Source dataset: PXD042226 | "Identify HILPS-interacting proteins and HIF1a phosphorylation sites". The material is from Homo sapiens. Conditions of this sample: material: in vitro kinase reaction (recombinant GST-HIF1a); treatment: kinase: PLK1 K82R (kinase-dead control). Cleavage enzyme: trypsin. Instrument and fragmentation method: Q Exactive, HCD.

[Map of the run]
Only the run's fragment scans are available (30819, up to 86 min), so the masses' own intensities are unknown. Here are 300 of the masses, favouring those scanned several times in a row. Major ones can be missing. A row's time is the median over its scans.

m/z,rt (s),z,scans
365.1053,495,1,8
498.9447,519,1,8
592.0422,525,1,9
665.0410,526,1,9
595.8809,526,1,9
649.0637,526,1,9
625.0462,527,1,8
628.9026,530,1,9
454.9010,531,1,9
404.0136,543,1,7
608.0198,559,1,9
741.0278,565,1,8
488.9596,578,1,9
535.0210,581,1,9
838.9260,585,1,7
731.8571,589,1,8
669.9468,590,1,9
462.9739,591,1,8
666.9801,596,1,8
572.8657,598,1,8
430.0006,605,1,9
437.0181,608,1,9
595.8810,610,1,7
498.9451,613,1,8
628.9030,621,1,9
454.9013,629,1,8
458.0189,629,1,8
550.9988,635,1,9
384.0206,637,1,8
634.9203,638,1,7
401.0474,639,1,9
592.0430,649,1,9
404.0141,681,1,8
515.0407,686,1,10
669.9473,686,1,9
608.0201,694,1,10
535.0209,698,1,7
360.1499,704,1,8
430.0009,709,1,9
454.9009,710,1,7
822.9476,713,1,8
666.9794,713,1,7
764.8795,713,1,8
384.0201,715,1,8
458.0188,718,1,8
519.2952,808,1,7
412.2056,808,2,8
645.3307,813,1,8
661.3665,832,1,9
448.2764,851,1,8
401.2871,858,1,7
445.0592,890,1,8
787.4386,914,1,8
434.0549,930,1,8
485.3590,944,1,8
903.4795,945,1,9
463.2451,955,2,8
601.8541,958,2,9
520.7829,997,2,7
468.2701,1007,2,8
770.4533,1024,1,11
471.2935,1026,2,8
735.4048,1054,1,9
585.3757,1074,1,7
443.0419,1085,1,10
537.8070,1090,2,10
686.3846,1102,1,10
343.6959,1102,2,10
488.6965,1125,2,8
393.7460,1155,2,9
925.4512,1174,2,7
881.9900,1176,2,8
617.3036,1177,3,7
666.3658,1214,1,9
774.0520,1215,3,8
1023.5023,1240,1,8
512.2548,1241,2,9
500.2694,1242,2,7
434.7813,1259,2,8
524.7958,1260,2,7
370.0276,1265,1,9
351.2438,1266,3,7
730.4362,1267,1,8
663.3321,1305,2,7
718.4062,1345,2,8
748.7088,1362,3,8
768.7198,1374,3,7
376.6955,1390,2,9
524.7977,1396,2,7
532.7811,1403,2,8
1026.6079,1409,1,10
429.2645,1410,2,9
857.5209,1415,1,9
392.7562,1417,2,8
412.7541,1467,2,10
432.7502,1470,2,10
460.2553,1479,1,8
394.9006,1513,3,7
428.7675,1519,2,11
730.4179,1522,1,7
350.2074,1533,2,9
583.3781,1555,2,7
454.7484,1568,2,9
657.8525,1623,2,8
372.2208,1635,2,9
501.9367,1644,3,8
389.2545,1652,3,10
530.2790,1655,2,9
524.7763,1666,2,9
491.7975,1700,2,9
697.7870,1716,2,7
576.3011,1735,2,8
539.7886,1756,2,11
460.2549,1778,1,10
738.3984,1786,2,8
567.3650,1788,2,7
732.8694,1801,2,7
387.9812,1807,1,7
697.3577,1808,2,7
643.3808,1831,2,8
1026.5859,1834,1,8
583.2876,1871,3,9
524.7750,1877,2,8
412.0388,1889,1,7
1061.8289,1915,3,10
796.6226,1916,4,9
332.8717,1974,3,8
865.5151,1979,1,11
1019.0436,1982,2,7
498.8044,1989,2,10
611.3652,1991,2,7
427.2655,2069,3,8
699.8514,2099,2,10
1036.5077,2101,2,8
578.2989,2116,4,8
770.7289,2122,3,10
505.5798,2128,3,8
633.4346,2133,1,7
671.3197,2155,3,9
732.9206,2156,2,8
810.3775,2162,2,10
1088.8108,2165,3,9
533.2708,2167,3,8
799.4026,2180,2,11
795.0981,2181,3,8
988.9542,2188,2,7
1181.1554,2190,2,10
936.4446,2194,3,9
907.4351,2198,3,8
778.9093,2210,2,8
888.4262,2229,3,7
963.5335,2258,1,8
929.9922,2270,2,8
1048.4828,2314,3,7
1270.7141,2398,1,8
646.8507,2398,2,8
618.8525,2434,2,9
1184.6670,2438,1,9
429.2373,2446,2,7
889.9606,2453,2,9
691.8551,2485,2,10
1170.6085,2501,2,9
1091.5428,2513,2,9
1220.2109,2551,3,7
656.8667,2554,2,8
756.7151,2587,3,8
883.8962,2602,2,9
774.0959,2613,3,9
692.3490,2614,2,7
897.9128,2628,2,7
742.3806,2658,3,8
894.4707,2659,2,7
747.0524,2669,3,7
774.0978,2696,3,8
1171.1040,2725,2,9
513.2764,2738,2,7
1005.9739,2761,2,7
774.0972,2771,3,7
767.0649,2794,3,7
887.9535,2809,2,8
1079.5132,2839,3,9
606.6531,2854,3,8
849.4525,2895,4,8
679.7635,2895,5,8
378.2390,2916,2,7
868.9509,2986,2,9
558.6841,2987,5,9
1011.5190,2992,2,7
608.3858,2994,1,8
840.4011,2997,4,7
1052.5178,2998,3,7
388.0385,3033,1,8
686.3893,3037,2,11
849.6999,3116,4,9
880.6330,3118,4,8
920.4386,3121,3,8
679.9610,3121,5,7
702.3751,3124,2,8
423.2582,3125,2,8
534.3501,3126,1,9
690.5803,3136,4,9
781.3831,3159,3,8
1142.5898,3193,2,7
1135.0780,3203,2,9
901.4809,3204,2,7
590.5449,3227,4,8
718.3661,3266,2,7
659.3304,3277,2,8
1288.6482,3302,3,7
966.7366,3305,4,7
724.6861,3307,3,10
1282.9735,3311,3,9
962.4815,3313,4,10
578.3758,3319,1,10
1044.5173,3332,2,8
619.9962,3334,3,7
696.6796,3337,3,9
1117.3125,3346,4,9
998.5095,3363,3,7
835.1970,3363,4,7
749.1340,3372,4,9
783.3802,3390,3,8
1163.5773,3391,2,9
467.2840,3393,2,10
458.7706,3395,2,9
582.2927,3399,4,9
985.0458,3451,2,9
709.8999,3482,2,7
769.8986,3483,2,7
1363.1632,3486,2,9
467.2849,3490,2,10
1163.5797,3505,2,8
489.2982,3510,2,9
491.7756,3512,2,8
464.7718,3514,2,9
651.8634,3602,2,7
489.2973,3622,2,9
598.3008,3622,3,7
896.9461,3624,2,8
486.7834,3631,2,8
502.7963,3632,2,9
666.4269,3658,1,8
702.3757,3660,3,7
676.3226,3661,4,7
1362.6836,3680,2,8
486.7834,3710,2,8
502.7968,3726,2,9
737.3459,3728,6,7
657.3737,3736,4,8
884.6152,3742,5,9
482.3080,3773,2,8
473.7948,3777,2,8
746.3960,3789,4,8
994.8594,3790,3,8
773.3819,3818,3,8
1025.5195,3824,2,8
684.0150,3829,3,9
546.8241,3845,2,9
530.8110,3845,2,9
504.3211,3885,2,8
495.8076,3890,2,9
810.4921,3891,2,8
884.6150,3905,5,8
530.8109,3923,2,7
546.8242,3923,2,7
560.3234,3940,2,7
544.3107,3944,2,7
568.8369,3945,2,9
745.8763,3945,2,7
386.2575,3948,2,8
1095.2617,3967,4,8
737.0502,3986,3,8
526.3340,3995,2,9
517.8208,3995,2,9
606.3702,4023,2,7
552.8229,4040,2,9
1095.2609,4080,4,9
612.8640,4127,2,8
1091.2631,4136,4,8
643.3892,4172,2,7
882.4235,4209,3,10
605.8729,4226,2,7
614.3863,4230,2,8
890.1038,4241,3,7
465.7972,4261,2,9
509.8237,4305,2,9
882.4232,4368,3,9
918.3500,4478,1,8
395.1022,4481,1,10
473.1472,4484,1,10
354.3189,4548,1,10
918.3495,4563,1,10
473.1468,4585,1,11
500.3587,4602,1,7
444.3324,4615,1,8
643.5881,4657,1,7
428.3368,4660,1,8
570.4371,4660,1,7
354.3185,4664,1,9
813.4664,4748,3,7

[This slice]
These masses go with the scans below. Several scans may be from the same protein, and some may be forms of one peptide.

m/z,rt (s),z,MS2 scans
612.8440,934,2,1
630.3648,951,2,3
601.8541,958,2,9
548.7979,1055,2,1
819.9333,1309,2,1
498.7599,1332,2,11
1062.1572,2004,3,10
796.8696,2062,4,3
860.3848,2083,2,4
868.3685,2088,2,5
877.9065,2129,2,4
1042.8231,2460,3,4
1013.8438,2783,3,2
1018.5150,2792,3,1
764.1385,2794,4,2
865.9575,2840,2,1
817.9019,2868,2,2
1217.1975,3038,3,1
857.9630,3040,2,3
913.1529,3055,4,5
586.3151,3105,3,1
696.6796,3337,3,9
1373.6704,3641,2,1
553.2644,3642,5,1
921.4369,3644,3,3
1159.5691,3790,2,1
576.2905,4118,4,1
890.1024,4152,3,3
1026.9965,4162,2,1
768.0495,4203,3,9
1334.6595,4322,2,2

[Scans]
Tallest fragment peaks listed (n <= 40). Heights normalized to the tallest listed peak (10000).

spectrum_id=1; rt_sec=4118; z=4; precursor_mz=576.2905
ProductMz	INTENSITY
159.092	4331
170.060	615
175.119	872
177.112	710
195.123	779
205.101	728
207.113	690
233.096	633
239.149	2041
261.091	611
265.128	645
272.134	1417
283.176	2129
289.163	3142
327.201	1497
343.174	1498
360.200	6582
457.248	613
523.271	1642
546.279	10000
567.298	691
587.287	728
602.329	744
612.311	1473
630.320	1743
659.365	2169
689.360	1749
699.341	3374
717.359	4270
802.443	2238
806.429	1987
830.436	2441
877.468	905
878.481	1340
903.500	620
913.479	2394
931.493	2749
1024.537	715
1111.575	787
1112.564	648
Assignment: DRLSASSLTMESFAFLWAGGR
ID confidence: 0.99
Protein: Heterogeneous nuclear ribonucleoprotein U (HNRNPU, Q00839)
Fragment ions:
* 159.092 = imm(W)
* 175.119 = y(1)
* 205.101 = TM-28 internal
* 233.096 = TM internal
* 261.091 = ME internal
* 265.128 = y(5)-17^2+
* 272.134 = b(2)
* 289.163 = y(3)
* 343.174 = y(4)-17
* 360.200 = y(4)
* 457.248 = b(9)-18^2+
* 546.279 = y(5)
* 587.287 = b(11)-18^2+
* 602.329 = a(6)
* 612.311 = b(6)-18
* 630.320 = b(6)
* 659.365 = y(6)
* 689.360 = a(7)
* 699.341 = b(7)-18
* 717.359 = b(7)
* 802.443 = a(8)
* 806.429 = y(7)
* 830.436 = b(8)
* 877.468 = y(8)
* 913.479 = b(9)-18
* 931.493 = b(9)
* 1024.537 = y(9)
* 1111.575 = y(10)

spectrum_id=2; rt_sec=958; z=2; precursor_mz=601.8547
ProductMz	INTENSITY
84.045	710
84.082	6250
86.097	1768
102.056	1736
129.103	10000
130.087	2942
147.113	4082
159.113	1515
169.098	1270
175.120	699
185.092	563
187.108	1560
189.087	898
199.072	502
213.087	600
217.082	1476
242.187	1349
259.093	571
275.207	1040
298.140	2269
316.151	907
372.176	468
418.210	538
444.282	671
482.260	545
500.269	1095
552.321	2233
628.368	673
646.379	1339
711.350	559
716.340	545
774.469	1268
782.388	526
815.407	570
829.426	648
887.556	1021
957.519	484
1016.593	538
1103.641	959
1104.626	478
Assignment: VSELKEELKK
ID confidence: 0.99
Protein: Heterogeneous nuclear ribonucleoprotein U (HNRNPU, Q00839)
Fragment ions:
* 84.045 = imm(E-18)
* 84.082 = imm(K-17)
* 86.097 = imm(L/I)
* 102.056 = imm(E)
* 129.103 = y(1)-18
* 130.087 = y(1)-17
* 147.113 = y(1)
* 159.113 = a(2)
* 169.098 = b(2)-18
* 187.108 = b(2)
* 189.087 = SE-28 internal
* 199.072 = SE-18 internal
* 217.082 = SE internal
* 242.187 = LK internal
* 259.093 = EE internal
* 275.207 = y(2)
* 298.140 = b(3)-18
* 316.151 = b(3)
* 372.176 = EEL internal
* 444.282 = y(7)^2+
* 500.269 = ELKE internal
* 552.321 = y(9)^2+
* 628.368 = y(5)-18
* 646.379 = y(5)
* 774.469 = y(6)
* 815.407 = b(7)
* 887.556 = y(7)
* 1016.593 = y(8)
* 1103.641 = y(9)

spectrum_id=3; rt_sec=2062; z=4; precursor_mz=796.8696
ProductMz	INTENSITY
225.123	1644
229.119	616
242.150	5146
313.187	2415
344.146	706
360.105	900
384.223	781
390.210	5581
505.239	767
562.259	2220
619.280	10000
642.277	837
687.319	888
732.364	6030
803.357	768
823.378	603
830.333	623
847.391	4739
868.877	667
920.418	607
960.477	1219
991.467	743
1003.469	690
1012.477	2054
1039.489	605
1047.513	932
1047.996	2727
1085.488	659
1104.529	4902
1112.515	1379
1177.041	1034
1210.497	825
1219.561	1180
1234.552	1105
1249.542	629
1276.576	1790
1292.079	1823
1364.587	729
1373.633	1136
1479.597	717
Assignment: unknown

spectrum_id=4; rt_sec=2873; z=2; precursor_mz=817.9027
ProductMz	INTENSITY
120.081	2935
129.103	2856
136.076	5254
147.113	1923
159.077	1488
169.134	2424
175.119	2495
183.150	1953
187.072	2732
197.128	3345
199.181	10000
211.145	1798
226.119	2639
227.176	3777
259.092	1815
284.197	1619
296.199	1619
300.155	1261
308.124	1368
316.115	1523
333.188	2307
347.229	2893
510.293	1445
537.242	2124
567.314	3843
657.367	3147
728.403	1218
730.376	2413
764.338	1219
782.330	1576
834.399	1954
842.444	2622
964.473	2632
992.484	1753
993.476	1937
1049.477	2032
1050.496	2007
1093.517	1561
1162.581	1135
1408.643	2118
Assignment: LLGEEEFSYGYSLK
ID confidence: 0.99
Protein: Heterogeneous nuclear ribonucleoprotein U (HNRNPU, Q00839)
Fragment ions:
* 120.081 = imm(F)
* 129.103 = y(1)-18
* 136.076 = imm(Y)
* 147.113 = y(1)
* 159.077 = GE-28 internal
* 187.072 = GE internal
* 199.181 = a(2)
* 227.176 = b(2)
* 259.092 = EE internal
* 284.197 = b(3)
* 300.155 = LGE internal
* 308.124 = SYG internal
* 316.115 = GEE internal
* 347.229 = y(3)
* 510.293 = y(4)
* 567.314 = y(5)
* 730.376 = y(6)
* 964.473 = y(8)
* 1093.517 = y(9)

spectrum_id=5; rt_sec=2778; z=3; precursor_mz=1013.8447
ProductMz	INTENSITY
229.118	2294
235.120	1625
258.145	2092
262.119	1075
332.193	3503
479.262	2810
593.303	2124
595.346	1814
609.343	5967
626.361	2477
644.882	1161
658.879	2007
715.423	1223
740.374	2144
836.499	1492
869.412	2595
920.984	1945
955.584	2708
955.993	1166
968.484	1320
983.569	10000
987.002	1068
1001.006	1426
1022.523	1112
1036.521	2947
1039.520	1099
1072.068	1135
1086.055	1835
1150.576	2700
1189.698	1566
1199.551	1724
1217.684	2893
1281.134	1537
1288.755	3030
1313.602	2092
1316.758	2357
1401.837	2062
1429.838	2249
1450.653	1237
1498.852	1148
Assignment: EVLAGRPLFPHVLC(cam)HNC(cam)AVEFNFGQK
ID confidence: 0.99
Protein: Heterogeneous nuclear ribonucleoprotein U (HNRNPU, Q00839)
Fragment ions:
* 229.118 = b(2)
* 235.120 = PH internal
* 258.145 = y(2)-17
* 262.119 = FN internal
* 332.193 = y(3)
* 479.262 = y(4)
* 593.303 = y(5)
* 609.343 = b(11)^2+
* 626.361 = b(6)
* 658.879 = b(12)^2+
* 715.423 = b(13)^2+
* 740.374 = y(6)
* 836.499 = b(8)
* 869.412 = y(7)
* 920.984 = b(16)^2+
* 968.484 = y(8)
* 983.569 = b(9)
* 1001.006 = b(17)^2+
* 1036.521 = b(18)^2+
* 1039.520 = y(9)
* 1086.055 = b(19)^2+
* 1150.576 = b(20)^2+
* 1199.551 = y(10)
* 1217.684 = b(11)
* 1281.134 = b(22)^2+
* 1288.755 = a(12)
* 1313.602 = y(11)
* 1316.758 = b(12)
* 1401.837 = a(13)
* 1429.838 = b(13)
* 1450.653 = y(12)

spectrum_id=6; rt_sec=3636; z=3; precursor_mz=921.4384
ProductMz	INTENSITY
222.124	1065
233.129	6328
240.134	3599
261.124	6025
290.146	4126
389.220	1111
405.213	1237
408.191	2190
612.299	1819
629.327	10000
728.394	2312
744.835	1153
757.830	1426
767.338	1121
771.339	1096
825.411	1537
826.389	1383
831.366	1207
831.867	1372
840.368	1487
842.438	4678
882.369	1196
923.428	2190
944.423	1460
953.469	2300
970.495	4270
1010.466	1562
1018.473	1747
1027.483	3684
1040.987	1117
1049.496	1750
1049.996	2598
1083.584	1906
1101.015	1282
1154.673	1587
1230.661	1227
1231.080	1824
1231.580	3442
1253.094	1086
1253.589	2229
Assignment: EKPYFPIPEEYTFIQNVPLEDR, carrying a calcium ion in place of two protons (+37.947 Da) at an undetermined site
ID confidence: 0.40
Other candidates: something unlisted (0.60)
Protein: Heterogeneous nuclear ribonucleoprotein U (HNRNPU, Q00839), if the peptide is right
Fragment ions:
* 233.129 = PY-28 internal
* 240.134 = b(2)-18
* 261.124 = PY internal
* 290.146 = y(2)
* 389.220 = KPY internal
* 408.191 = PYF internal
* 612.299 = y(5)-17
* 629.327 = y(5)
* 728.394 = y(6)
* 757.830 = b(12)-18^2+
* 825.411 = y(7)-17
* 831.366 = b(13)-18^2+
* 831.867 = b(13)-17^2+
* 840.368 = b(13)^2+
* 842.438 = y(7)
* 944.423 = y(15)^2+
* 953.469 = y(8)-17
* 970.495 = y(8)
* 1040.987 = y(17)-17^2+
* 1049.496 = y(17)^2+
* 1049.996 = y(17)^2+ 13C
* 1083.584 = y(9)
* 1230.661 = y(10)
* 1253.094 = y(20)^2+
* 1253.589 = y(20)^2+ 13C

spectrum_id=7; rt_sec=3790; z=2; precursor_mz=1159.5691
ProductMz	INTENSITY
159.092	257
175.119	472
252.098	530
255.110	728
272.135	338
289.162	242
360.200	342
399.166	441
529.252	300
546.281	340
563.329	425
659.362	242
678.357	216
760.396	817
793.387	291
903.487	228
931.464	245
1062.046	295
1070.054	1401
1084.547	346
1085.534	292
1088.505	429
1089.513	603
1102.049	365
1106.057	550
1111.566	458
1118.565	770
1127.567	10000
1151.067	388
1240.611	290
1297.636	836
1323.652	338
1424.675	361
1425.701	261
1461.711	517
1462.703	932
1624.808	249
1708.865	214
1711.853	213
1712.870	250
Against scan 1, the neutral mass is about 15.99 Da heavier. Recurring here: that scan's b(2), y(1), y(3), y(4), y(5), y(6) and y(10).
Assignment: DRLSASSLTM(ox)ESFAFLWAGGR
ID confidence: 0.90
Protein: Heterogeneous nuclear ribonucleoprotein U (HNRNPU, Q00839)
Fragment ions:
* 159.092 = imm(W)
* 175.119 = y(1)
* 255.110 = b(2)-17
* 272.135 = b(2)
* 289.162 = y(3)
* 360.200 = y(4)
* 529.252 = y(5)-17
* 546.281 = y(5)
* 659.362 = y(6)
* 1070.054 = y(20)-64^2+
* 1102.049 = y(20)^2+
* 1111.566 = y(10)
* 1127.567 = p-64^2+
* 1151.067 = p-17^2+
* 1240.611 = y(11)
* 1323.652 = y(12)-64
* 1624.808 = y(15)-64
* 1708.865 = b(16)-64
* 1711.853 = y(16)-64
* 1712.870 = y(16)-64 13C

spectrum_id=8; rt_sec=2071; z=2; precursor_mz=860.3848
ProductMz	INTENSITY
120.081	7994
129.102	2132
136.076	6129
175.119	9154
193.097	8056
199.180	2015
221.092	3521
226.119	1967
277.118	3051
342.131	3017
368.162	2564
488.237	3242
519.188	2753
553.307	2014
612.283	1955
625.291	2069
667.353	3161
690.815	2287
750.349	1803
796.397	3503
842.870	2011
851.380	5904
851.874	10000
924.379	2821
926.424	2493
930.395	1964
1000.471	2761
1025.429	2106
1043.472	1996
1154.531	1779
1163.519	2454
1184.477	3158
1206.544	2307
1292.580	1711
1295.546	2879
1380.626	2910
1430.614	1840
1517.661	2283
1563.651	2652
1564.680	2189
Assignment: GYFEYIEENKYSR, carrying a sodium ion in place of a proton (+21.982 Da) at an undetermined site
ID confidence: 0.90
Protein: Heterogeneous nuclear ribonucleoprotein U (HNRNPU, Q00839)
Fragment ions:
* 120.081 = imm(F)
* 136.076 = imm(Y)
* 175.119 = y(1)
* 193.097 = a(2)
* 221.092 = b(2)
* 368.162 = b(3)
* 519.188 = b(4)
* 553.307 = y(4)
* 667.353 = y(5)
* 750.349 = y(11)^2+
* 796.397 = y(6)
* 851.380 = p-18^2+
* 851.874 = p-17^2+
* 924.379 = b(7)
* 1295.546 = b(10)

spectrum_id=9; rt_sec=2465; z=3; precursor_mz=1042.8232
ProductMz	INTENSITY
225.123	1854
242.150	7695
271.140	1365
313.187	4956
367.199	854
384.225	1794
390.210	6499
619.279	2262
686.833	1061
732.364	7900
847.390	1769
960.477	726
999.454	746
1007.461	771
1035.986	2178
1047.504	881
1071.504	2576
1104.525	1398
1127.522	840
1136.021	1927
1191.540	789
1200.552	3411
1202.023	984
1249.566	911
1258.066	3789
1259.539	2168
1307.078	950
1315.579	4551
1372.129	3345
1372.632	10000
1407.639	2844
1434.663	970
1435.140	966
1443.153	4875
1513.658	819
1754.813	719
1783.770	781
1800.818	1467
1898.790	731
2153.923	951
Assignment: LQAALDDEEAGGRPAMEPGNGSLDLGGDSAGR
ID confidence: 0.99
Protein: Heterogeneous nuclear ribonucleoprotein U (HNRNPU, Q00839)
Fragment ions:
* 225.123 = b(2)-17
* 242.150 = b(2)
* 271.140 = QAA internal
* 313.187 = b(3)
* 367.199 = b(4)-17
* 384.225 = b(4)
* 390.210 = y(4)
* 619.279 = y(7)
* 686.833 = y(15)^2+
* 732.364 = y(8)
* 847.390 = y(9)
* 960.477 = y(10)
* 1007.461 = y(21)^2+
* 1035.986 = y(22)^2+
* 1047.504 = y(11)
* 1071.504 = y(23)^2+
* 1104.525 = y(12)
* 1127.522 = y(24)-17^2+
* 1136.021 = y(24)^2+
* 1191.540 = y(25)-18^2+
* 1200.552 = y(25)^2+
* 1249.566 = y(26)-17^2+
* 1258.066 = y(26)^2+
* 1307.078 = y(27)-17^2+
* 1315.579 = y(27)^2+
* 1372.129 = y(28)^2+
* 1372.632 = y(15)
* 1407.639 = y(29)^2+
* 1434.663 = y(30)-17^2+
* 1443.153 = y(30)^2+
* 1754.813 = b(17)
* 1783.770 = y(19)-17
* 1800.818 = y(19)

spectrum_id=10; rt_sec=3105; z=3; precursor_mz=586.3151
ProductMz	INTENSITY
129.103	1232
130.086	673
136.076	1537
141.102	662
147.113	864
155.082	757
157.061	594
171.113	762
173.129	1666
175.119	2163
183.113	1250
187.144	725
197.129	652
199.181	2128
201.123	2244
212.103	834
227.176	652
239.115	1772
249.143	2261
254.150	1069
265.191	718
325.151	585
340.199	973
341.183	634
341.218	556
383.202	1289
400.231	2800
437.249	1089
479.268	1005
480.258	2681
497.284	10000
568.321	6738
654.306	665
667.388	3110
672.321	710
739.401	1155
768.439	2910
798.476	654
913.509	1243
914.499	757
Assignment: (ac)-SSGPTSLFAVTVAPPGAR
ID confidence: 0.30
Other candidates: something unlisted (0.70)
Protein: Heterogeneous nuclear ribonucleoprotein U (HNRNPU, Q00839), if the peptide is right
Fragment ions:
* 155.082 = GP internal
* 171.113 = AV internal
* 173.129 = SL-28 internal
* 175.119 = y(1)
* 183.113 = SL-18 internal
* 201.123 = SL internal
* 249.143 = y(5)^2+
* 383.202 = y(4)-17
* 400.231 = y(4)
* 480.258 = y(5)-17
* 497.284 = y(5)
* 568.321 = y(6)
* 654.306 = b(7)-18
* 667.388 = y(7)
* 672.321 = b(7)
* 768.439 = y(8)

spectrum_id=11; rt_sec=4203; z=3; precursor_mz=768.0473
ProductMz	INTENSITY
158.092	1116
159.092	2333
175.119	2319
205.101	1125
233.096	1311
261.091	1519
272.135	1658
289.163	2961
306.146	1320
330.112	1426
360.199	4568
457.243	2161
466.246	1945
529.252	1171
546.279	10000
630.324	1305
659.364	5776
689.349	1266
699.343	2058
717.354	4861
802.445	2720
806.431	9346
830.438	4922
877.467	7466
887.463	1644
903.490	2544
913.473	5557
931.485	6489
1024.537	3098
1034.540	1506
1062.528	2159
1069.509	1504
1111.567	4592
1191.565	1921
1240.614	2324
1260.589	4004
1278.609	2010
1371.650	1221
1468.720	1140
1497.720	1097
Same neutral mass as scan 1, at another charge. The peaks in common include scan 1's y(3), y(4), y(5), y(6), y(7), y(8), y(9) and y(10).
Assignment: DRLSASSLTMESFAFLWAGGR
ID confidence: 0.99
Protein: Heterogeneous nuclear ribonucleoprotein U (HNRNPU, Q00839)
Fragment ions:
* 158.092 = y(1)-17
* 159.092 = imm(W)
* 175.119 = y(1)
* 205.101 = TM-28 internal
* 233.096 = TM internal
* 261.091 = ME internal
* 272.135 = b(2)
* 289.163 = y(3)
* 306.146 = SFA internal
* 360.199 = y(4)
* 457.243 = b(9)-18^2+
* 466.246 = b(9)^2+
* 529.252 = y(5)-17
* 546.279 = y(5)
* 630.324 = b(6)
* 659.364 = y(6)
* 699.343 = b(7)-18
* 717.354 = b(7)
* 802.445 = a(8)
* 806.431 = y(7)
* 830.438 = b(8)
* 877.467 = y(8)
* 903.490 = a(9)
* 913.473 = b(9)-18
* 931.485 = b(9)
* 1024.537 = y(9)
* 1062.528 = b(10)
* 1111.567 = y(10)
* 1191.565 = b(11)
* 1240.614 = y(11)
* 1260.589 = b(12)-18
* 1278.609 = b(12)
* 1371.650 = y(12)

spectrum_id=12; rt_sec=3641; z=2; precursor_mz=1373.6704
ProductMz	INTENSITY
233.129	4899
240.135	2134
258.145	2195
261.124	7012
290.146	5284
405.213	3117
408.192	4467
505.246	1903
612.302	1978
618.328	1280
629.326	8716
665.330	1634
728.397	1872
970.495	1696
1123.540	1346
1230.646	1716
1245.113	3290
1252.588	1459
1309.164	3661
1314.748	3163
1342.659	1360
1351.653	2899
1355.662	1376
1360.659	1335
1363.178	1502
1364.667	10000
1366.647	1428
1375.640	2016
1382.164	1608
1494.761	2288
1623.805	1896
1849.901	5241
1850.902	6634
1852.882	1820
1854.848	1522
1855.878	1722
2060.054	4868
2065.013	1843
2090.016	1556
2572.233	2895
Assignment: EKPYFPIPEEYTFIQNVPLEDR plus a sodium ion in place of a proton (+21.982 Da), site not determined
ID confidence: 0.90
Protein: Heterogeneous nuclear ribonucleoprotein U (HNRNPU, Q00839)
Fragment ions:
* 233.129 = PY-28 internal
* 240.135 = b(2)-18
* 258.145 = b(2)
* 261.124 = PY internal
* 290.146 = y(2)
* 408.192 = PYF internal
* 505.246 = PYFP internal
* 612.302 = y(5)-17
* 618.328 = PYFPI internal
* 629.326 = y(5)
* 665.330 = b(5)
* 728.397 = y(6)
* 970.495 = y(8)
* 1123.540 = b(9)
* 1230.646 = y(10)
* 1245.113 = y(20)^2+
* 1252.588 = b(10)
* 1309.164 = y(21)^2+
* 1364.667 = p-18^2+
* 1494.761 = y(12)
* 1623.805 = y(13)
* 1854.848 = y(15)-17
* 2572.233 = b(21)

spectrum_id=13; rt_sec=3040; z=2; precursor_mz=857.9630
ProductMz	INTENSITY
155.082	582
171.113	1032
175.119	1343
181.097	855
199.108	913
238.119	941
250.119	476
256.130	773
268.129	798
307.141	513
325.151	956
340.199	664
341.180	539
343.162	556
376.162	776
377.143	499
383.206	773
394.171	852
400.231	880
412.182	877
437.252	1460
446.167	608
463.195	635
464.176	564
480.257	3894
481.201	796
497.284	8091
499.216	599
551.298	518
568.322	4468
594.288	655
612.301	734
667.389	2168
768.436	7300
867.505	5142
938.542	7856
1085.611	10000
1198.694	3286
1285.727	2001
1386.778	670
Assignment: SSGPTSLFAVTVAPPGAR
ID confidence: 0.99
Protein: Heterogeneous nuclear ribonucleoprotein U (HNRNPU, Q00839)
Fragment ions:
* 155.082 = GP internal
* 171.113 = AV internal
* 175.119 = y(1)
* 181.097 = PT-18 internal
* 199.108 = PT internal
* 238.119 = GPT-18 internal
* 256.130 = GPT internal
* 343.162 = SGPT internal
* 383.206 = y(4)-17
* 400.231 = y(4)
* 412.182 = b(5)-18
* 480.257 = y(5)-17
* 497.284 = y(5)
* 499.216 = b(6)-18
* 551.298 = y(6)-17
* 568.322 = y(6)
* 612.301 = b(7)-18
* 667.389 = y(7)
* 768.436 = y(8)
* 867.505 = y(9)
* 938.542 = y(10)
* 1085.611 = y(11)
* 1198.694 = y(12)
* 1285.727 = y(13)
* 1386.778 = y(14)

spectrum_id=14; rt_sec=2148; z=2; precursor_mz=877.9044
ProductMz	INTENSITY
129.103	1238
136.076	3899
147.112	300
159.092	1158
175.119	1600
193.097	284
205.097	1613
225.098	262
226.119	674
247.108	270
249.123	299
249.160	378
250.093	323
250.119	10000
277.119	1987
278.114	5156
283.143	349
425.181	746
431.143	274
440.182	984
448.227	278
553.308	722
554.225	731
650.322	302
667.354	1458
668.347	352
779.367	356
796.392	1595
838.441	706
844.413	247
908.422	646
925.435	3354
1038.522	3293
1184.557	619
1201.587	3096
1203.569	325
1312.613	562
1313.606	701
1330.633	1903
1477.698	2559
Against scan 8, this peptide measures about 35.04 Da heavier. The peaks in common include that scan's y(1), y(4), y(5) and y(6). Moved by the same mass: that scan's b(4) to 554.225.
Assignment: (cam)-GYFEYIEENKYSR
ID confidence: 0.70
Other candidates: something unlisted (0.30)
Protein: Heterogeneous nuclear ribonucleoprotein U (HNRNPU, Q00839), if the peptide is right
Fragment ions:
* 136.076 = imm(Y)
* 175.119 = y(1)
* 249.123 = FE-28 internal
* 250.119 = a(2)
* 277.119 = FE internal
* 278.114 = b(2)
* 425.181 = b(3)
* 440.182 = YFE internal
* 553.308 = y(4)
* 554.225 = b(4)
* 650.322 = y(5)-17
* 667.354 = y(5)
* 779.367 = y(6)-17
* 796.392 = y(6)
* 925.435 = y(7)
* 1038.522 = y(8)
* 1184.557 = y(9)-17
* 1201.587 = y(9)
* 1312.613 = y(10)-18
* 1313.606 = y(10)-17
* 1330.633 = y(10)
* 1477.698 = y(11)

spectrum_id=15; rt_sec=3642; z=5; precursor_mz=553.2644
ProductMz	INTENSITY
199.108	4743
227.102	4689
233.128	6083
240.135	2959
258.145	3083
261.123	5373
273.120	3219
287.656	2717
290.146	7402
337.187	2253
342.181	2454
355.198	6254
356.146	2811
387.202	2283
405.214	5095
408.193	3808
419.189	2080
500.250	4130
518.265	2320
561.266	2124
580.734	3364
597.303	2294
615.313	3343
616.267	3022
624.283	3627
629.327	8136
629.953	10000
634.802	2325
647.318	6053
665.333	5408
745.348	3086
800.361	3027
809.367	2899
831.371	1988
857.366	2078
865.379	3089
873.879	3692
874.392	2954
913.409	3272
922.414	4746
Assignment: unknown

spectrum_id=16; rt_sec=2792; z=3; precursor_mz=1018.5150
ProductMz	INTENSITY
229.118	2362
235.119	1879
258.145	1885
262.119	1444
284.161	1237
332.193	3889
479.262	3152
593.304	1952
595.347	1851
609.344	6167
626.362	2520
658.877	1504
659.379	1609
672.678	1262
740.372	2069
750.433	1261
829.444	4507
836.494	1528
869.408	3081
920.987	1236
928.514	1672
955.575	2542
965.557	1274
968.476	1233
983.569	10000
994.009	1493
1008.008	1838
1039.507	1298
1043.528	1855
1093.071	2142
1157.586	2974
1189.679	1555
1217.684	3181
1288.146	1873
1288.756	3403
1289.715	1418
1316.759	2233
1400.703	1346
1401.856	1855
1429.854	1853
Relative to scan 5, the neutral mass is about 14.01 Da heavier. Recurring here: that scan's b(12), b(12)^2+, y(3), y(4), y(5), y(6), y(7) and y(8). Moved by the same mass, divided by the ion's charge: that scan's b(17)^2+ to 1008.008, b(18)^2+ to 1043.528, b(19)^2+ to 1093.071, b(20)^2+ to 1157.586, b(22)^2+ to 1288.146.
Assignment: EVLAGRPLFPHVLC(pam)HNC(cam)AVEFNFGQK
ID confidence: 0.70
Other candidates: something unlisted (0.30)
Protein: Heterogeneous nuclear ribonucleoprotein U (HNRNPU, Q00839), if the peptide is right
Fragment ions:
* 229.118 = b(2)
* 235.119 = PH internal
* 258.145 = y(2)-17
* 262.119 = FN internal
* 332.193 = y(3)
* 479.262 = y(4)
* 593.304 = y(5)
* 609.344 = b(11)^2+
* 626.362 = b(6)
* 658.877 = b(12)^2+
* 659.379 = b(12)^2+ 13C
* 740.372 = y(6)
* 836.494 = b(8)
* 869.408 = y(7)
* 955.575 = a(9)
* 965.557 = b(9)-18
* 968.476 = y(8)
* 983.569 = b(9)
* 1008.008 = b(17)^2+
* 1043.528 = b(18)^2+
* 1093.071 = b(19)^2+
* 1157.586 = b(20)^2+
* 1189.679 = a(11)
* 1217.684 = b(11)
* 1288.146 = b(22)^2+
* 1288.756 = a(12)
* 1316.759 = b(12)

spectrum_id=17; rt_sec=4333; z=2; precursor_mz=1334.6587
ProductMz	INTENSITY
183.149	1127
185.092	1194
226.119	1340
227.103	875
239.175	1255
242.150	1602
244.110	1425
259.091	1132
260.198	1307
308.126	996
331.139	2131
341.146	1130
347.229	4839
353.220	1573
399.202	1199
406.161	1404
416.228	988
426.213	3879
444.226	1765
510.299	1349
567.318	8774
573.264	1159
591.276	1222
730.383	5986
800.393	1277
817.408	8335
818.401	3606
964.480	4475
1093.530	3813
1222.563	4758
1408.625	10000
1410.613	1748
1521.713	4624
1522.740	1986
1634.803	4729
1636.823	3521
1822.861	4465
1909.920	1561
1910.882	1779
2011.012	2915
Against scan 4, the neutral mass is about 1033.51 Da heavier. Recurring here: that scan's y(3), y(4), y(5), y(6), y(8) and y(9).
Assignment: IGWSLTTSGMLLGEEEFSYGYSLK
ID confidence: 0.90
Protein: Heterogeneous nuclear ribonucleoprotein U (HNRNPU, Q00839)
Fragment ions:
* 244.110 = GW internal
* 259.091 = EE internal
* 260.198 = y(2)
* 308.126 = SYG internal
* 331.139 = GWS internal
* 347.229 = y(3)
* 406.161 = EEF internal
* 416.228 = a(4)
* 426.213 = b(4)-18
* 444.226 = b(4)
* 510.299 = y(4)
* 567.318 = y(5)
* 730.383 = y(6)
* 800.393 = y(7)-17
* 817.408 = y(7)
* 964.480 = y(8)
* 1093.530 = y(9)
* 1222.563 = y(10)
* 1408.625 = y(12)
* 1521.713 = y(13)
* 1634.803 = y(14)
* 1822.861 = y(16)
* 1909.920 = y(17)

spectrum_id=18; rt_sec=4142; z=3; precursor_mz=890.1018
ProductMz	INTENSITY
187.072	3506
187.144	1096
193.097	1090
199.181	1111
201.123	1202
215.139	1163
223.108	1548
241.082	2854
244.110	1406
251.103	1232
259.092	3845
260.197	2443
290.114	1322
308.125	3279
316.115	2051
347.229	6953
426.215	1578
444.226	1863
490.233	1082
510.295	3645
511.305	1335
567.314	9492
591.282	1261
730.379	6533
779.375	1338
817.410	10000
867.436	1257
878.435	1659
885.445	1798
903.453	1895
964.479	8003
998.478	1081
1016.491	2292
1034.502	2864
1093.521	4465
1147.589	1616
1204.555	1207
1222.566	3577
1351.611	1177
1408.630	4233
Same neutral mass as scan 17, in a different charge state, but 3 min earlier. Recurring here: that scan's y(4), y(5), y(6), y(7), y(8), y(9), y(10) and y(12).
Assignment: IGWSLTTSGMLLGEEEFSYGYSLK
ID confidence: 0.99
Protein: Heterogeneous nuclear ribonucleoprotein U (HNRNPU, Q00839)
Fragment ions:
* 187.072 = GE internal
* 187.144 = LT-28 internal
* 201.123 = SL internal
* 215.139 = LT internal
* 223.108 = SY-28 internal
* 241.082 = EE-18 internal
* 244.110 = GW internal
* 251.103 = SY internal
* 259.092 = EE internal
* 260.197 = y(2)
* 290.114 = SYG-18 internal
* 308.125 = SYG internal
* 316.115 = GEE internal
* 347.229 = y(3)
* 426.215 = b(4)-18
* 444.226 = b(4)
* 510.295 = y(4)
* 567.314 = y(5)
* 730.379 = y(6)
* 817.410 = y(7)
* 885.445 = b(9)-18
* 903.453 = b(9)
* 964.479 = y(8)
* 1016.491 = b(10)-18
* 1034.502 = b(10)
* 1093.521 = y(9)
* 1147.589 = b(11)
* 1204.555 = y(10)-18
* 1222.566 = y(10)
* 1351.611 = y(11)
* 1408.630 = y(12)

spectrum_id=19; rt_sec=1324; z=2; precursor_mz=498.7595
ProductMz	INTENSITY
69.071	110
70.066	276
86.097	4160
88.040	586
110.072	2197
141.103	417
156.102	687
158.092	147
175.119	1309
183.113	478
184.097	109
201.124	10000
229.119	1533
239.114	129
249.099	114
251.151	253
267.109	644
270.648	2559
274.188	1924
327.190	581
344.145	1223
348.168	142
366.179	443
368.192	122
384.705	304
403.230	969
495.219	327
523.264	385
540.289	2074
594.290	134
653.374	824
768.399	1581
Assignment: DIDIHEVR
ID confidence: 0.99
Protein: Heterogeneous nuclear ribonucleoprotein U (HNRNPU, Q00839)
Fragment ions:
* 86.097 = imm(L/I)
* 88.040 = a(1)
* 110.072 = imm(H)
* 158.092 = y(1)-17
* 175.119 = y(1)
* 201.124 = a(2)
* 229.119 = b(2)
* 239.114 = HE-28 internal
* 249.099 = HE-18 internal
* 251.151 = IH internal
* 267.109 = HE internal
* 270.648 = y(4)^2+
* 274.188 = y(2)
* 327.190 = y(5)^2+
* 344.145 = b(3)
* 366.179 = DIH internal
* 384.705 = y(6)^2+
* 403.230 = y(3)
* 495.219 = DIHE internal
* 523.264 = y(4)-17
* 540.289 = y(4)
* 594.290 = b(5)
* 653.374 = y(5)
* 768.399 = y(6)

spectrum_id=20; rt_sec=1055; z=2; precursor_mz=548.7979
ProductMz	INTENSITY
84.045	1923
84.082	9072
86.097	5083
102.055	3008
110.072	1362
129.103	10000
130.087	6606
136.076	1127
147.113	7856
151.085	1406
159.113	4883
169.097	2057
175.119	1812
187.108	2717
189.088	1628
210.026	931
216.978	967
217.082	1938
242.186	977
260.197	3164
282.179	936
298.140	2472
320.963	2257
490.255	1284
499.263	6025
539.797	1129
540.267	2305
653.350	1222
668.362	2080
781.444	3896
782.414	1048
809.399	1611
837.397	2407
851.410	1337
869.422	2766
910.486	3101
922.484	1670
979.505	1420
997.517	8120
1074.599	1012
Against scan 2, the neutral mass is about 106.11 Da lighter. Recurring here: that scan's b(2) and y(1). Moved by the same mass: that scan's y(5) to 540.267 (y(4) here), y(6) to 668.362 (y(5) here), y(7) to 781.444 (y(6) here), y(8) to 910.486 (y(7) here), y(9) to 997.517 (y(8) here).
Assignment: VSELKEELK and a sodium ion in place of a proton (+21.982 Da), position not fixed by the fragments
ID confidence: 0.90
Protein: Heterogeneous nuclear ribonucleoprotein U (HNRNPU, Q00839)
Fragment ions:
* 84.045 = imm(E-18)
* 84.082 = imm(K-17)
* 86.097 = imm(L/I)
* 102.055 = imm(E)
* 129.103 = y(1)-18
* 130.087 = y(1)-17
* 147.113 = y(1)
* 159.113 = a(2)
* 169.097 = b(2)-18
* 187.108 = b(2)
* 189.088 = SE-28 internal
* 217.082 = SE internal
* 242.186 = y(2)-18
* 260.197 = y(2)
* 298.140 = b(3)-18
* 490.255 = y(8)-18^2+
* 499.263 = y(8)^2+
* 539.797 = p-18^2+
* 540.267 = y(4)
* 668.362 = y(5)
* 781.444 = y(6)
* 809.399 = a(7)
* 837.397 = b(7)
* 910.486 = y(7)
* 979.505 = y(8)-18
* 997.517 = y(8)

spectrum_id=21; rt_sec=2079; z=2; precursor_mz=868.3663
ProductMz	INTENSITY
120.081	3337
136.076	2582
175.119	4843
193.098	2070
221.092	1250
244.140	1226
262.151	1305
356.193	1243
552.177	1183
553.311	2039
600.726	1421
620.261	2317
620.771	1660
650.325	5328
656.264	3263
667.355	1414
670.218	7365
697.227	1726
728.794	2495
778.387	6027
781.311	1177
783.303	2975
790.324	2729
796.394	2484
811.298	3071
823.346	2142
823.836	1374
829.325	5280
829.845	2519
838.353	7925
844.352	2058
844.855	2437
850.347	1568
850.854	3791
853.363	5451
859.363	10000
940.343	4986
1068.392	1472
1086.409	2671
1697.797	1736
Compared with scan 8, the neutral mass is about 15.96 Da heavier. The peaks in common include scan 8's b(2), y(1), y(4), y(5) and y(6). Shifted by that mass: scan 8's b(7) to 940.343.
Assignment: GYFEYIEENKYSR + a calcium ion in place of two protons (+37.947 Da) (site open)
ID confidence: 0.90
Protein: Heterogeneous nuclear ribonucleoprotein U (HNRNPU, Q00839)
Fragment ions:
* 120.081 = imm(F)
* 136.076 = imm(Y)
* 175.119 = y(1)
* 193.098 = a(2)
* 221.092 = b(2)
* 244.140 = y(2)-18
* 262.151 = y(2)
* 553.311 = y(4)
* 650.325 = y(5)-17
* 656.264 = b(10)^2+
* 667.355 = y(5)
* 728.794 = b(11)-18^2+
* 778.387 = y(6)-18
* 781.311 = b(12)^2+
* 783.303 = a(6)
* 796.394 = y(6)
* 811.298 = b(6)
* 859.363 = p-18^2+
* 940.343 = b(7)

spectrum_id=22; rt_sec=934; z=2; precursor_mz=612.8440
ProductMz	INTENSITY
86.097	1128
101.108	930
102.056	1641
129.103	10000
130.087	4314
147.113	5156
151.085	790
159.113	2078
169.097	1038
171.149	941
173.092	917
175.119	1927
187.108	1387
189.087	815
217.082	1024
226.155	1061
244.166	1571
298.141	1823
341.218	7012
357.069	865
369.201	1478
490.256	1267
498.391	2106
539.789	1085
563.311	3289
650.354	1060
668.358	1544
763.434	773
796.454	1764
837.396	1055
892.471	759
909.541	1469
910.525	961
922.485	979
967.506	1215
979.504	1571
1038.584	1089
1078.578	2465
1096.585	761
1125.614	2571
Relative to scan 2, this peptide measures about 21.98 Da heavier. Recurring here: scan 2's b(2) and y(1). Moved by the same mass: that scan's b(7) to 837.396, y(5) to 668.358, y(6) to 796.454, y(7) to 909.541, y(8) to 1038.584.
Assignment: VSELKEELKK and a sodium ion in place of a proton (+21.982 Da), position not fixed by the fragments
ID confidence: 0.90
Protein: Heterogeneous nuclear ribonucleoprotein U (HNRNPU, Q00839)
Fragment ions:
* 86.097 = imm(L/I)
* 101.108 = imm(K)
* 102.056 = imm(E)
* 129.103 = y(1)-18
* 130.087 = y(1)-17
* 147.113 = y(1)
* 159.113 = a(2)
* 169.097 = b(2)-18
* 187.108 = b(2)
* 189.087 = SE-28 internal
* 217.082 = SE internal
* 298.141 = b(3)-18
* 539.789 = b(9)^2+
* 563.311 = y(9)^2+
* 650.354 = y(5)-18
* 668.358 = y(5)
* 796.454 = y(6)
* 837.396 = b(7)
* 909.541 = y(7)
* 1038.584 = y(8)
* 1078.578 = b(9)
* 1125.614 = y(9)

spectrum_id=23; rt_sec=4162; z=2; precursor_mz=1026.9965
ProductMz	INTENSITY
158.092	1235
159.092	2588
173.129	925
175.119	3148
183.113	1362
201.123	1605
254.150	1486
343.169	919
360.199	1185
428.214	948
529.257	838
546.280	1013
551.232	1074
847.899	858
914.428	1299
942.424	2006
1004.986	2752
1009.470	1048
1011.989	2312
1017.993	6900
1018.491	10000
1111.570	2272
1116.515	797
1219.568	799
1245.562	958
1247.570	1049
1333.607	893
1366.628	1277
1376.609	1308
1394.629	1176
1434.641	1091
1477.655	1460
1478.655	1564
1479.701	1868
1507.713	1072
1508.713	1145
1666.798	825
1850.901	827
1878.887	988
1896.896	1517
Assignment: LSASSLTMESFAFLWAGGR + a sodium ion in place of a proton (+21.982 Da) (site open)
ID confidence: 0.40
Other candidates: something unlisted (0.60)
Protein: Heterogeneous nuclear ribonucleoprotein U (HNRNPU, Q00839), if the peptide is right
Fragment ions:
* 158.092 = y(1)-17
* 159.092 = imm(W)
* 173.129 = a(2)
* 175.119 = y(1)
* 183.113 = b(2)-18
* 201.123 = b(2)
* 254.150 = b(3)-18
* 343.169 = y(4)-17
* 360.199 = y(4)
* 428.214 = b(5)-18
* 529.257 = y(5)-17
* 546.280 = y(5)
* 847.899 = y(15)^2+
* 914.428 = a(9)
* 942.424 = b(9)
* 1017.993 = p-18^2+
* 1018.491 = p-17^2+
* 1111.570 = y(10)
* 1219.568 = a(12)
* 1245.562 = y(11)-17
* 1247.570 = b(12)
* 1366.628 = a(13)
* 1376.609 = b(13)-18
* 1394.629 = b(13)
* 1477.655 = y(13)-17
* 1478.655 = y(13)-17 13C
* 1507.713 = b(14)
* 1508.713 = b(14) 13C
* 1878.887 = b(18)

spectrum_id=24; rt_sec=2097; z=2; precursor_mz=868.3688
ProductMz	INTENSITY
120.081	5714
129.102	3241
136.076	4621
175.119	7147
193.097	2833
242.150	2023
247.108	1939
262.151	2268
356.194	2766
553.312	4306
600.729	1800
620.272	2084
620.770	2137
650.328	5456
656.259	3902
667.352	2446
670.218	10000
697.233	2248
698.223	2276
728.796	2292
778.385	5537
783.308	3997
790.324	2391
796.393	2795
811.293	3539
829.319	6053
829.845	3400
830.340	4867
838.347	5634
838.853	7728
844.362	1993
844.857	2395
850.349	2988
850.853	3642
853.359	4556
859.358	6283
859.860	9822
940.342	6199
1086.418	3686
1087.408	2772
The same precursor as scan 21 and at about the same time. Shared peaks include scan 21's b(6), b(7), b(10)^2+, y(1), y(2), y(4), y(5) and y(6).
Assignment: GYFEYIEENKYSR with a calcium ion in place of two protons (+37.947 Da); the site is not settled
ID confidence: 0.90
Protein: Heterogeneous nuclear ribonucleoprotein U (HNRNPU, Q00839)
Fragment ions:
* 120.081 = imm(F)
* 136.076 = imm(Y)
* 175.119 = y(1)
* 193.097 = a(2)
* 262.151 = y(2)
* 553.312 = y(4)
* 650.328 = y(5)-17
* 656.259 = b(10)^2+
* 667.352 = y(5)
* 670.218 = a(5)
* 698.223 = b(5)
* 728.796 = b(11)-18^2+
* 778.385 = y(6)-18
* 783.308 = a(6)
* 796.393 = y(6)
* 811.293 = b(6)
* 859.358 = p-18^2+
* 859.860 = p-17^2+
* 940.342 = b(7)

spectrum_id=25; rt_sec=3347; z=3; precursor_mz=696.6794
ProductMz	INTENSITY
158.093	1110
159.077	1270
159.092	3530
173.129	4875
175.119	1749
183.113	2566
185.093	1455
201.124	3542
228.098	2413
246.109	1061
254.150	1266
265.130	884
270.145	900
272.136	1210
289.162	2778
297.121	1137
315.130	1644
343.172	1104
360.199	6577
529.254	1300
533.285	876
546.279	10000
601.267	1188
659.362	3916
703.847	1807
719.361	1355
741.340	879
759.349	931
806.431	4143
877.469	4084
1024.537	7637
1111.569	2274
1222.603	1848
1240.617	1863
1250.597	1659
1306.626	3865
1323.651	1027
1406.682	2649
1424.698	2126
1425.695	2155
Relative to scan 11, this peptide measures about 214.10 Da lighter. The peaks in common include scan 11's y(4), y(5), y(6), y(7), y(8), y(9), y(10) and y(11).
Assignment: LSASSLTM(cam)ESFAFLWAGGR
ID confidence: 0.65
Other candidates: something unlisted (0.35)
Protein: Heterogeneous nuclear ribonucleoprotein U (HNRNPU, Q00839), if the peptide is right
Fragment ions:
* 158.093 = y(1)-17
* 159.077 = SA internal
* 159.092 = imm(W)
* 173.129 = a(2)
* 175.119 = y(1)
* 183.113 = b(2)-18
* 201.124 = b(2)
* 228.098 = SAS-18 internal
* 246.109 = SAS internal
* 254.150 = b(3)-18
* 265.130 = y(5)-17^2+
* 272.136 = y(3)-17
* 289.162 = y(3)
* 343.172 = y(4)-17
* 360.199 = y(4)
* 529.254 = y(5)-17
* 546.279 = y(5)
* 659.362 = y(6)
* 806.431 = y(7)
* 877.469 = y(8)
* 1024.537 = y(9)
* 1111.569 = y(10)
* 1222.603 = y(11)-18
* 1240.617 = y(11)

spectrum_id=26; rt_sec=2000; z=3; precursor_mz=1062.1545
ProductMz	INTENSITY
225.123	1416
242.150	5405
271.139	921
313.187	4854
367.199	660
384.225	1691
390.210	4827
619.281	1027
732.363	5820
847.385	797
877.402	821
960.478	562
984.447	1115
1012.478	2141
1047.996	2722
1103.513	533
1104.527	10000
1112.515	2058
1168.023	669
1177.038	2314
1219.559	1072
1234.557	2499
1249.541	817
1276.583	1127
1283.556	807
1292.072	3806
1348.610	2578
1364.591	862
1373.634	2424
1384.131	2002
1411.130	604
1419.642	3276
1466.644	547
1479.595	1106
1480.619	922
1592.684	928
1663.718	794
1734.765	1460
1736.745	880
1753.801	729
Assignment: no peptide assigned

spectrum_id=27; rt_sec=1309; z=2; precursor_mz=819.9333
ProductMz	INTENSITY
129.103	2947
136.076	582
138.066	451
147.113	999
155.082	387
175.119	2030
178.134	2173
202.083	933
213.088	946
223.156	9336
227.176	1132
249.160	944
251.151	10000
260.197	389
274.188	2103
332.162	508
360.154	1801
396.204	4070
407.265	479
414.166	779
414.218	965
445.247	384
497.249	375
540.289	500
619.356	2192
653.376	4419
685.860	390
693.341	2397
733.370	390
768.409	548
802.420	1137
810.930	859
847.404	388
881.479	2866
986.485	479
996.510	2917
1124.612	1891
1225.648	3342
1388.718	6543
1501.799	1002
Against scan 19, the neutral mass is about 642.35 Da heavier. Shared peaks include scan 19's y(1), y(2), y(4), y(5) and y(6). Shifted by that mass: scan 19's b(3) to 986.485 (b(8) here).
Assignment: HLYTKDIDIHEVR
ID confidence: 0.99
Protein: Heterogeneous nuclear ribonucleoprotein U (HNRNPU, Q00839)
Fragment ions:
* 136.076 = imm(Y)
* 175.119 = y(1)
* 223.156 = a(2)
* 251.151 = b(2)
* 274.188 = y(2)
* 396.204 = b(3)-18
* 414.218 = b(3)
* 497.249 = b(4)-18
* 540.289 = y(4)
* 653.376 = y(5)
* 685.860 = y(11)-18^2+
* 768.409 = y(6)
* 810.930 = p-18^2+
* 881.479 = y(7)
* 986.485 = b(8)
* 996.510 = y(8)
* 1124.612 = y(9)
* 1225.648 = y(10)
* 1388.718 = y(11)
* 1501.799 = y(12)

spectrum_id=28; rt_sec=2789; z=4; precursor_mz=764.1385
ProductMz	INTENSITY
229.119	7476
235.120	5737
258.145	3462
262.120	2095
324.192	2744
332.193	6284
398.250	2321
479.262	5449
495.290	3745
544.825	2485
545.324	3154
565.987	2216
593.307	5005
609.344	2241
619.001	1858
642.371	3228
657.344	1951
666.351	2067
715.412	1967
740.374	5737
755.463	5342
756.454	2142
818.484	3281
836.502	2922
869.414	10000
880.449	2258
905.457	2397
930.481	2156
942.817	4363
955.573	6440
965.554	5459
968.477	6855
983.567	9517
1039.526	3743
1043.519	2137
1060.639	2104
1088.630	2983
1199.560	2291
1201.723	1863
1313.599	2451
Compared with scan 5, the neutral mass is about 14.01 Da heavier. Recurring here: that scan's y(4), y(5), y(6), y(7), y(8), y(9), y(10) and y(11). Moved by the same mass, divided by the ion's charge: scan 5's b(18)^2+ to 1043.519.
Assignment: EVLAGRPLFPHVLC(pam)HNC(cam)AVEFNFGQK
ID confidence: 0.70
Other candidates: something unlisted (0.30)
Protein: Heterogeneous nuclear ribonucleoprotein U (HNRNPU, Q00839), if the peptide is right
Fragment ions:
* 229.119 = b(2)
* 235.120 = PH internal
* 258.145 = y(2)-17
* 262.120 = FN internal
* 324.192 = b(3)-18
* 332.193 = y(3)
* 398.250 = LAGR internal
* 479.262 = y(4)
* 593.307 = y(5)
* 609.344 = b(11)^2+
* 619.001 = b(16)^3+
* 715.412 = b(13)^2+
* 740.374 = y(6)
* 818.484 = b(8)-18
* 836.502 = b(8)
* 869.414 = y(7)
* 955.573 = a(9)
* 965.554 = b(9)-18
* 968.477 = y(8)
* 983.567 = b(9)
* 1039.526 = y(9)
* 1043.519 = b(18)^2+
* 1199.560 = y(10)
* 1313.599 = y(11)

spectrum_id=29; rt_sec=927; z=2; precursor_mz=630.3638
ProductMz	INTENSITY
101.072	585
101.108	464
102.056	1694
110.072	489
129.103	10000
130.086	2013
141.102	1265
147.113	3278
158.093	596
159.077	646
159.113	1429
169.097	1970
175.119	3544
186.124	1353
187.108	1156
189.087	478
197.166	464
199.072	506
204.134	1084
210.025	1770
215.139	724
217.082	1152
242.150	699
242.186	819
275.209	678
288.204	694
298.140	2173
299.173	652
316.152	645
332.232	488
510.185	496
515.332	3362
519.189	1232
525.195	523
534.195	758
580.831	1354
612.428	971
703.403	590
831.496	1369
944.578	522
Assignment: VSELKE(cam)ELKK
ID confidence: 0.30
Other candidates: VSELKEE(cam)LKK (0.30); VSELKEELK(cam)K (0.15); something unlisted (0.25)
The site of the modification is ambiguous.
Protein: Heterogeneous nuclear ribonucleoprotein U (HNRNPU, Q00839), if the peptide is right
Fragment ions for the first candidate:
* 101.108 = imm(K)
* 102.056 = imm(E)
* 129.103 = y(1)-18
* 130.086 = y(1)-17
* 147.113 = y(1)
* 159.113 = a(2)
* 169.097 = b(2)-18
* 187.108 = b(2)
* 275.209 = y(2)
* 298.140 = b(3)-18
* 316.152 = b(3)
* 580.831 = y(9)^2+
* 703.403 = y(5)
* 831.496 = y(6)
* 944.578 = y(7)

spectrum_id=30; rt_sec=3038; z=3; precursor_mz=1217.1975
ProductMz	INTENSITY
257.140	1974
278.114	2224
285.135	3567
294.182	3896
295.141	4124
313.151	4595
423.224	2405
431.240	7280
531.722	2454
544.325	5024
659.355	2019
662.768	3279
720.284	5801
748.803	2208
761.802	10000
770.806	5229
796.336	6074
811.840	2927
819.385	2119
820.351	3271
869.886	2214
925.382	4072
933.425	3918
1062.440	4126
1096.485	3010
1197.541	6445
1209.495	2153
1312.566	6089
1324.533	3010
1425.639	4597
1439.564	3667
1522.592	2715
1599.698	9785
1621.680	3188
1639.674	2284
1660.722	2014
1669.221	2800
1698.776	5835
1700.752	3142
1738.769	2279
Assignment: SPQPPVEEEDEHFDDTVVC(pam)LDTYNC(cam)DLHFK
ID confidence: 0.40
Other candidates: something unlisted (0.60)
Protein: Heterogeneous nuclear ribonucleoprotein U (HNRNPU, Q00839), if the peptide is right
Fragment ions:
* 257.140 = HF-28 internal
* 278.114 = YN internal
* 285.135 = HF internal
* 294.182 = y(2)
* 295.141 = b(3)-18
* 313.151 = b(3)
* 423.224 = PPVE internal
* 431.240 = y(3)
* 544.325 = y(4)
* 659.355 = y(5)
* 819.385 = y(6)
* 933.425 = y(7)
* 1096.485 = y(8)
* 1197.541 = y(9)
* 1312.566 = y(10)
* 1425.639 = y(11)
* 1599.698 = y(12)
* 1660.722 = y(27)-17^2+
* 1669.221 = y(27)^2+
* 1698.776 = y(13)

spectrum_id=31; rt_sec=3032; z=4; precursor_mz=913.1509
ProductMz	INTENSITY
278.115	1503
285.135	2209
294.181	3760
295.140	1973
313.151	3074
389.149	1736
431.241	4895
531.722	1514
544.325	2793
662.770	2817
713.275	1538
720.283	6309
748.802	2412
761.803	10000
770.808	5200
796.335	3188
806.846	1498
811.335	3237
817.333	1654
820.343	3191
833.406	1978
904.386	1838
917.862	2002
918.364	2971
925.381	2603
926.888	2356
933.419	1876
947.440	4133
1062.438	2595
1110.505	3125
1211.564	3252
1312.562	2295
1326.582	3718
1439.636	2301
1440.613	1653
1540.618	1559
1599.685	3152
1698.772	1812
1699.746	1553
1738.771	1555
Assignment: SPQPPVEEEDEHFDDTVVC(cam)LDTYNC(pam)DLHFK
ID confidence: 0.40
Other candidates: something unlisted (0.60)
Protein: Heterogeneous nuclear ribonucleoprotein U (HNRNPU, Q00839), if the peptide is right
Fragment ions:
* 278.115 = YN internal
* 285.135 = HF internal
* 294.181 = y(2)
* 295.140 = b(3)-18
* 313.151 = b(3)
* 389.149 = C(cam)LD internal
* 431.241 = y(3)
* 544.325 = y(4)
* 833.406 = y(6)
* 917.862 = b(16)-18^2+
* 918.364 = b(16)-17^2+
* 926.888 = b(16)^2+
* 947.440 = y(7)
* 1110.505 = y(8)
* 1211.564 = y(9)
* 1326.582 = y(10)
* 1599.685 = y(12)
* 1698.772 = y(13)

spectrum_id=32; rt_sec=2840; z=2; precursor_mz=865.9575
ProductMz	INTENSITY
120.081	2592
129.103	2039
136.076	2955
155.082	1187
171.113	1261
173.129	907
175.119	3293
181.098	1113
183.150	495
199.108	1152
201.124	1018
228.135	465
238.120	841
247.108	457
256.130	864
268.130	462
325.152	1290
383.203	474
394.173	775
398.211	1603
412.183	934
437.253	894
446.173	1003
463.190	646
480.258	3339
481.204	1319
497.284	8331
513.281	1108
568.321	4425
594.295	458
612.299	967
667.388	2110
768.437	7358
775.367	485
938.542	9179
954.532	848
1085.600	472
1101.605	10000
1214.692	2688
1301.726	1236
Assignment: not identified

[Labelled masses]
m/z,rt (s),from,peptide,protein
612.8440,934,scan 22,VSELKEELKK with a sodium ion in place of a proton (+21.982 Da) (unlocalised),HNRNPU
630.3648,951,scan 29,VSELKE(cam)ELKK (only a guess),"HNRNPU, if the peptide is right"
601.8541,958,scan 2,VSELKEELKK,HNRNPU
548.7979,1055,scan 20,"VSELKEELK and a sodium ion in place of a proton (+21.982 Da), position not fixed by the fragments",HNRNPU
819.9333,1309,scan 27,HLYTKDIDIHEVR,HNRNPU
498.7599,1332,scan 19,DIDIHEVR,HNRNPU
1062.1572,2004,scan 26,no label,-
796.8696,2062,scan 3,no label,-
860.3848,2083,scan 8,GYFEYIEENKYSR with a sodium ion in place of a proton (+21.982 Da); the site is not settled,HNRNPU
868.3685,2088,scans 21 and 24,"GYFEYIEENKYSR, carrying a calcium ion in place of two protons (+37.947 Da) at an undetermined site",HNRNPU
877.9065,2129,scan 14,(cam)-GYFEYIEENKYSR (uncertain),"HNRNPU, if the peptide is right"
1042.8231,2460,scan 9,LQAALDDEEAGGRPAMEPGNGSLDLGGDSAGR,HNRNPU
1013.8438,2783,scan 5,EVLAGRPLFPHVLC(cam)HNC(cam)AVEFNFGQK,HNRNPU
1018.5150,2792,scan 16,EVLAGRPLFPHVLC(pam)HNC(cam)AVEFNFGQK (uncertain),"HNRNPU, if the peptide is right"
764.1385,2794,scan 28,EVLAGRPLFPHVLC(pam)HNC(cam)AVEFNFGQK (uncertain),"HNRNPU, if the peptide is right"
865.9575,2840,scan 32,no label,-
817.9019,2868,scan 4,LLGEEEFSYGYSLK,HNRNPU
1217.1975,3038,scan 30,SPQPPVEEEDEHFDDTVVC(pam)LDTYNC(cam)DLHFK (only a guess),"HNRNPU, if the peptide is right"
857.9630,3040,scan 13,SSGPTSLFAVTVAPPGAR,HNRNPU
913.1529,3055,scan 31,SPQPPVEEEDEHFDDTVVC(cam)LDTYNC(pam)DLHFK (only a guess),"HNRNPU, if the peptide is right"
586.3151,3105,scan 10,(ac)-SSGPTSLFAVTVAPPGAR (only a guess),"HNRNPU, if the peptide is right"
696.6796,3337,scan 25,LSASSLTM(cam)ESFAFLWAGGR (uncertain),"HNRNPU, if the peptide is right"
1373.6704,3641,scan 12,EKPYFPIPEEYTFIQNVPLEDR with a sodium ion in place of a proton (+21.982 Da); the site is not settled,HNRNPU
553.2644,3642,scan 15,no label,-
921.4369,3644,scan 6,EKPYFPIPEEYTFIQNVPLEDR with a calcium ion in place of two protons (+37.947 Da) (unlocalised) (only a guess),"HNRNPU, if the peptide is right"
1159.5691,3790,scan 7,DRLSASSLTM(ox)ESFAFLWAGGR,HNRNPU
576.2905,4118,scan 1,DRLSASSLTMESFAFLWAGGR,HNRNPU
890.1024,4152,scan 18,IGWSLTTSGMLLGEEEFSYGYSLK,HNRNPU
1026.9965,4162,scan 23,LSASSLTMESFAFLWAGGR with a sodium ion in place of a proton (+21.982 Da) (unlocalised) (only a guess),"HNRNPU, if the peptide is right"
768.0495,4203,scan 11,DRLSASSLTMESFAFLWAGGR,HNRNPU
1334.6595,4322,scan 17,IGWSLTTSGMLLGEEEFSYGYSLK,HNRNPU

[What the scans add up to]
- Scans 1, 2, 4, 5, 7, 8, 9, 11, 12, 13, 17, 18, 19, 20, 21, 22, 24 and 27: 12 peptides of Heterogeneous nuclear ribonucleoprotein U (HNRNPU, Q00839). These scans cover residues 13-22, 38-69, 187-204, 256-268, 304-324, 348-384 and 437-484 of its 825 residues. Scans 6, 10, 14, 16, 23, 25, 28, 29, 30 and 31 may belong here too.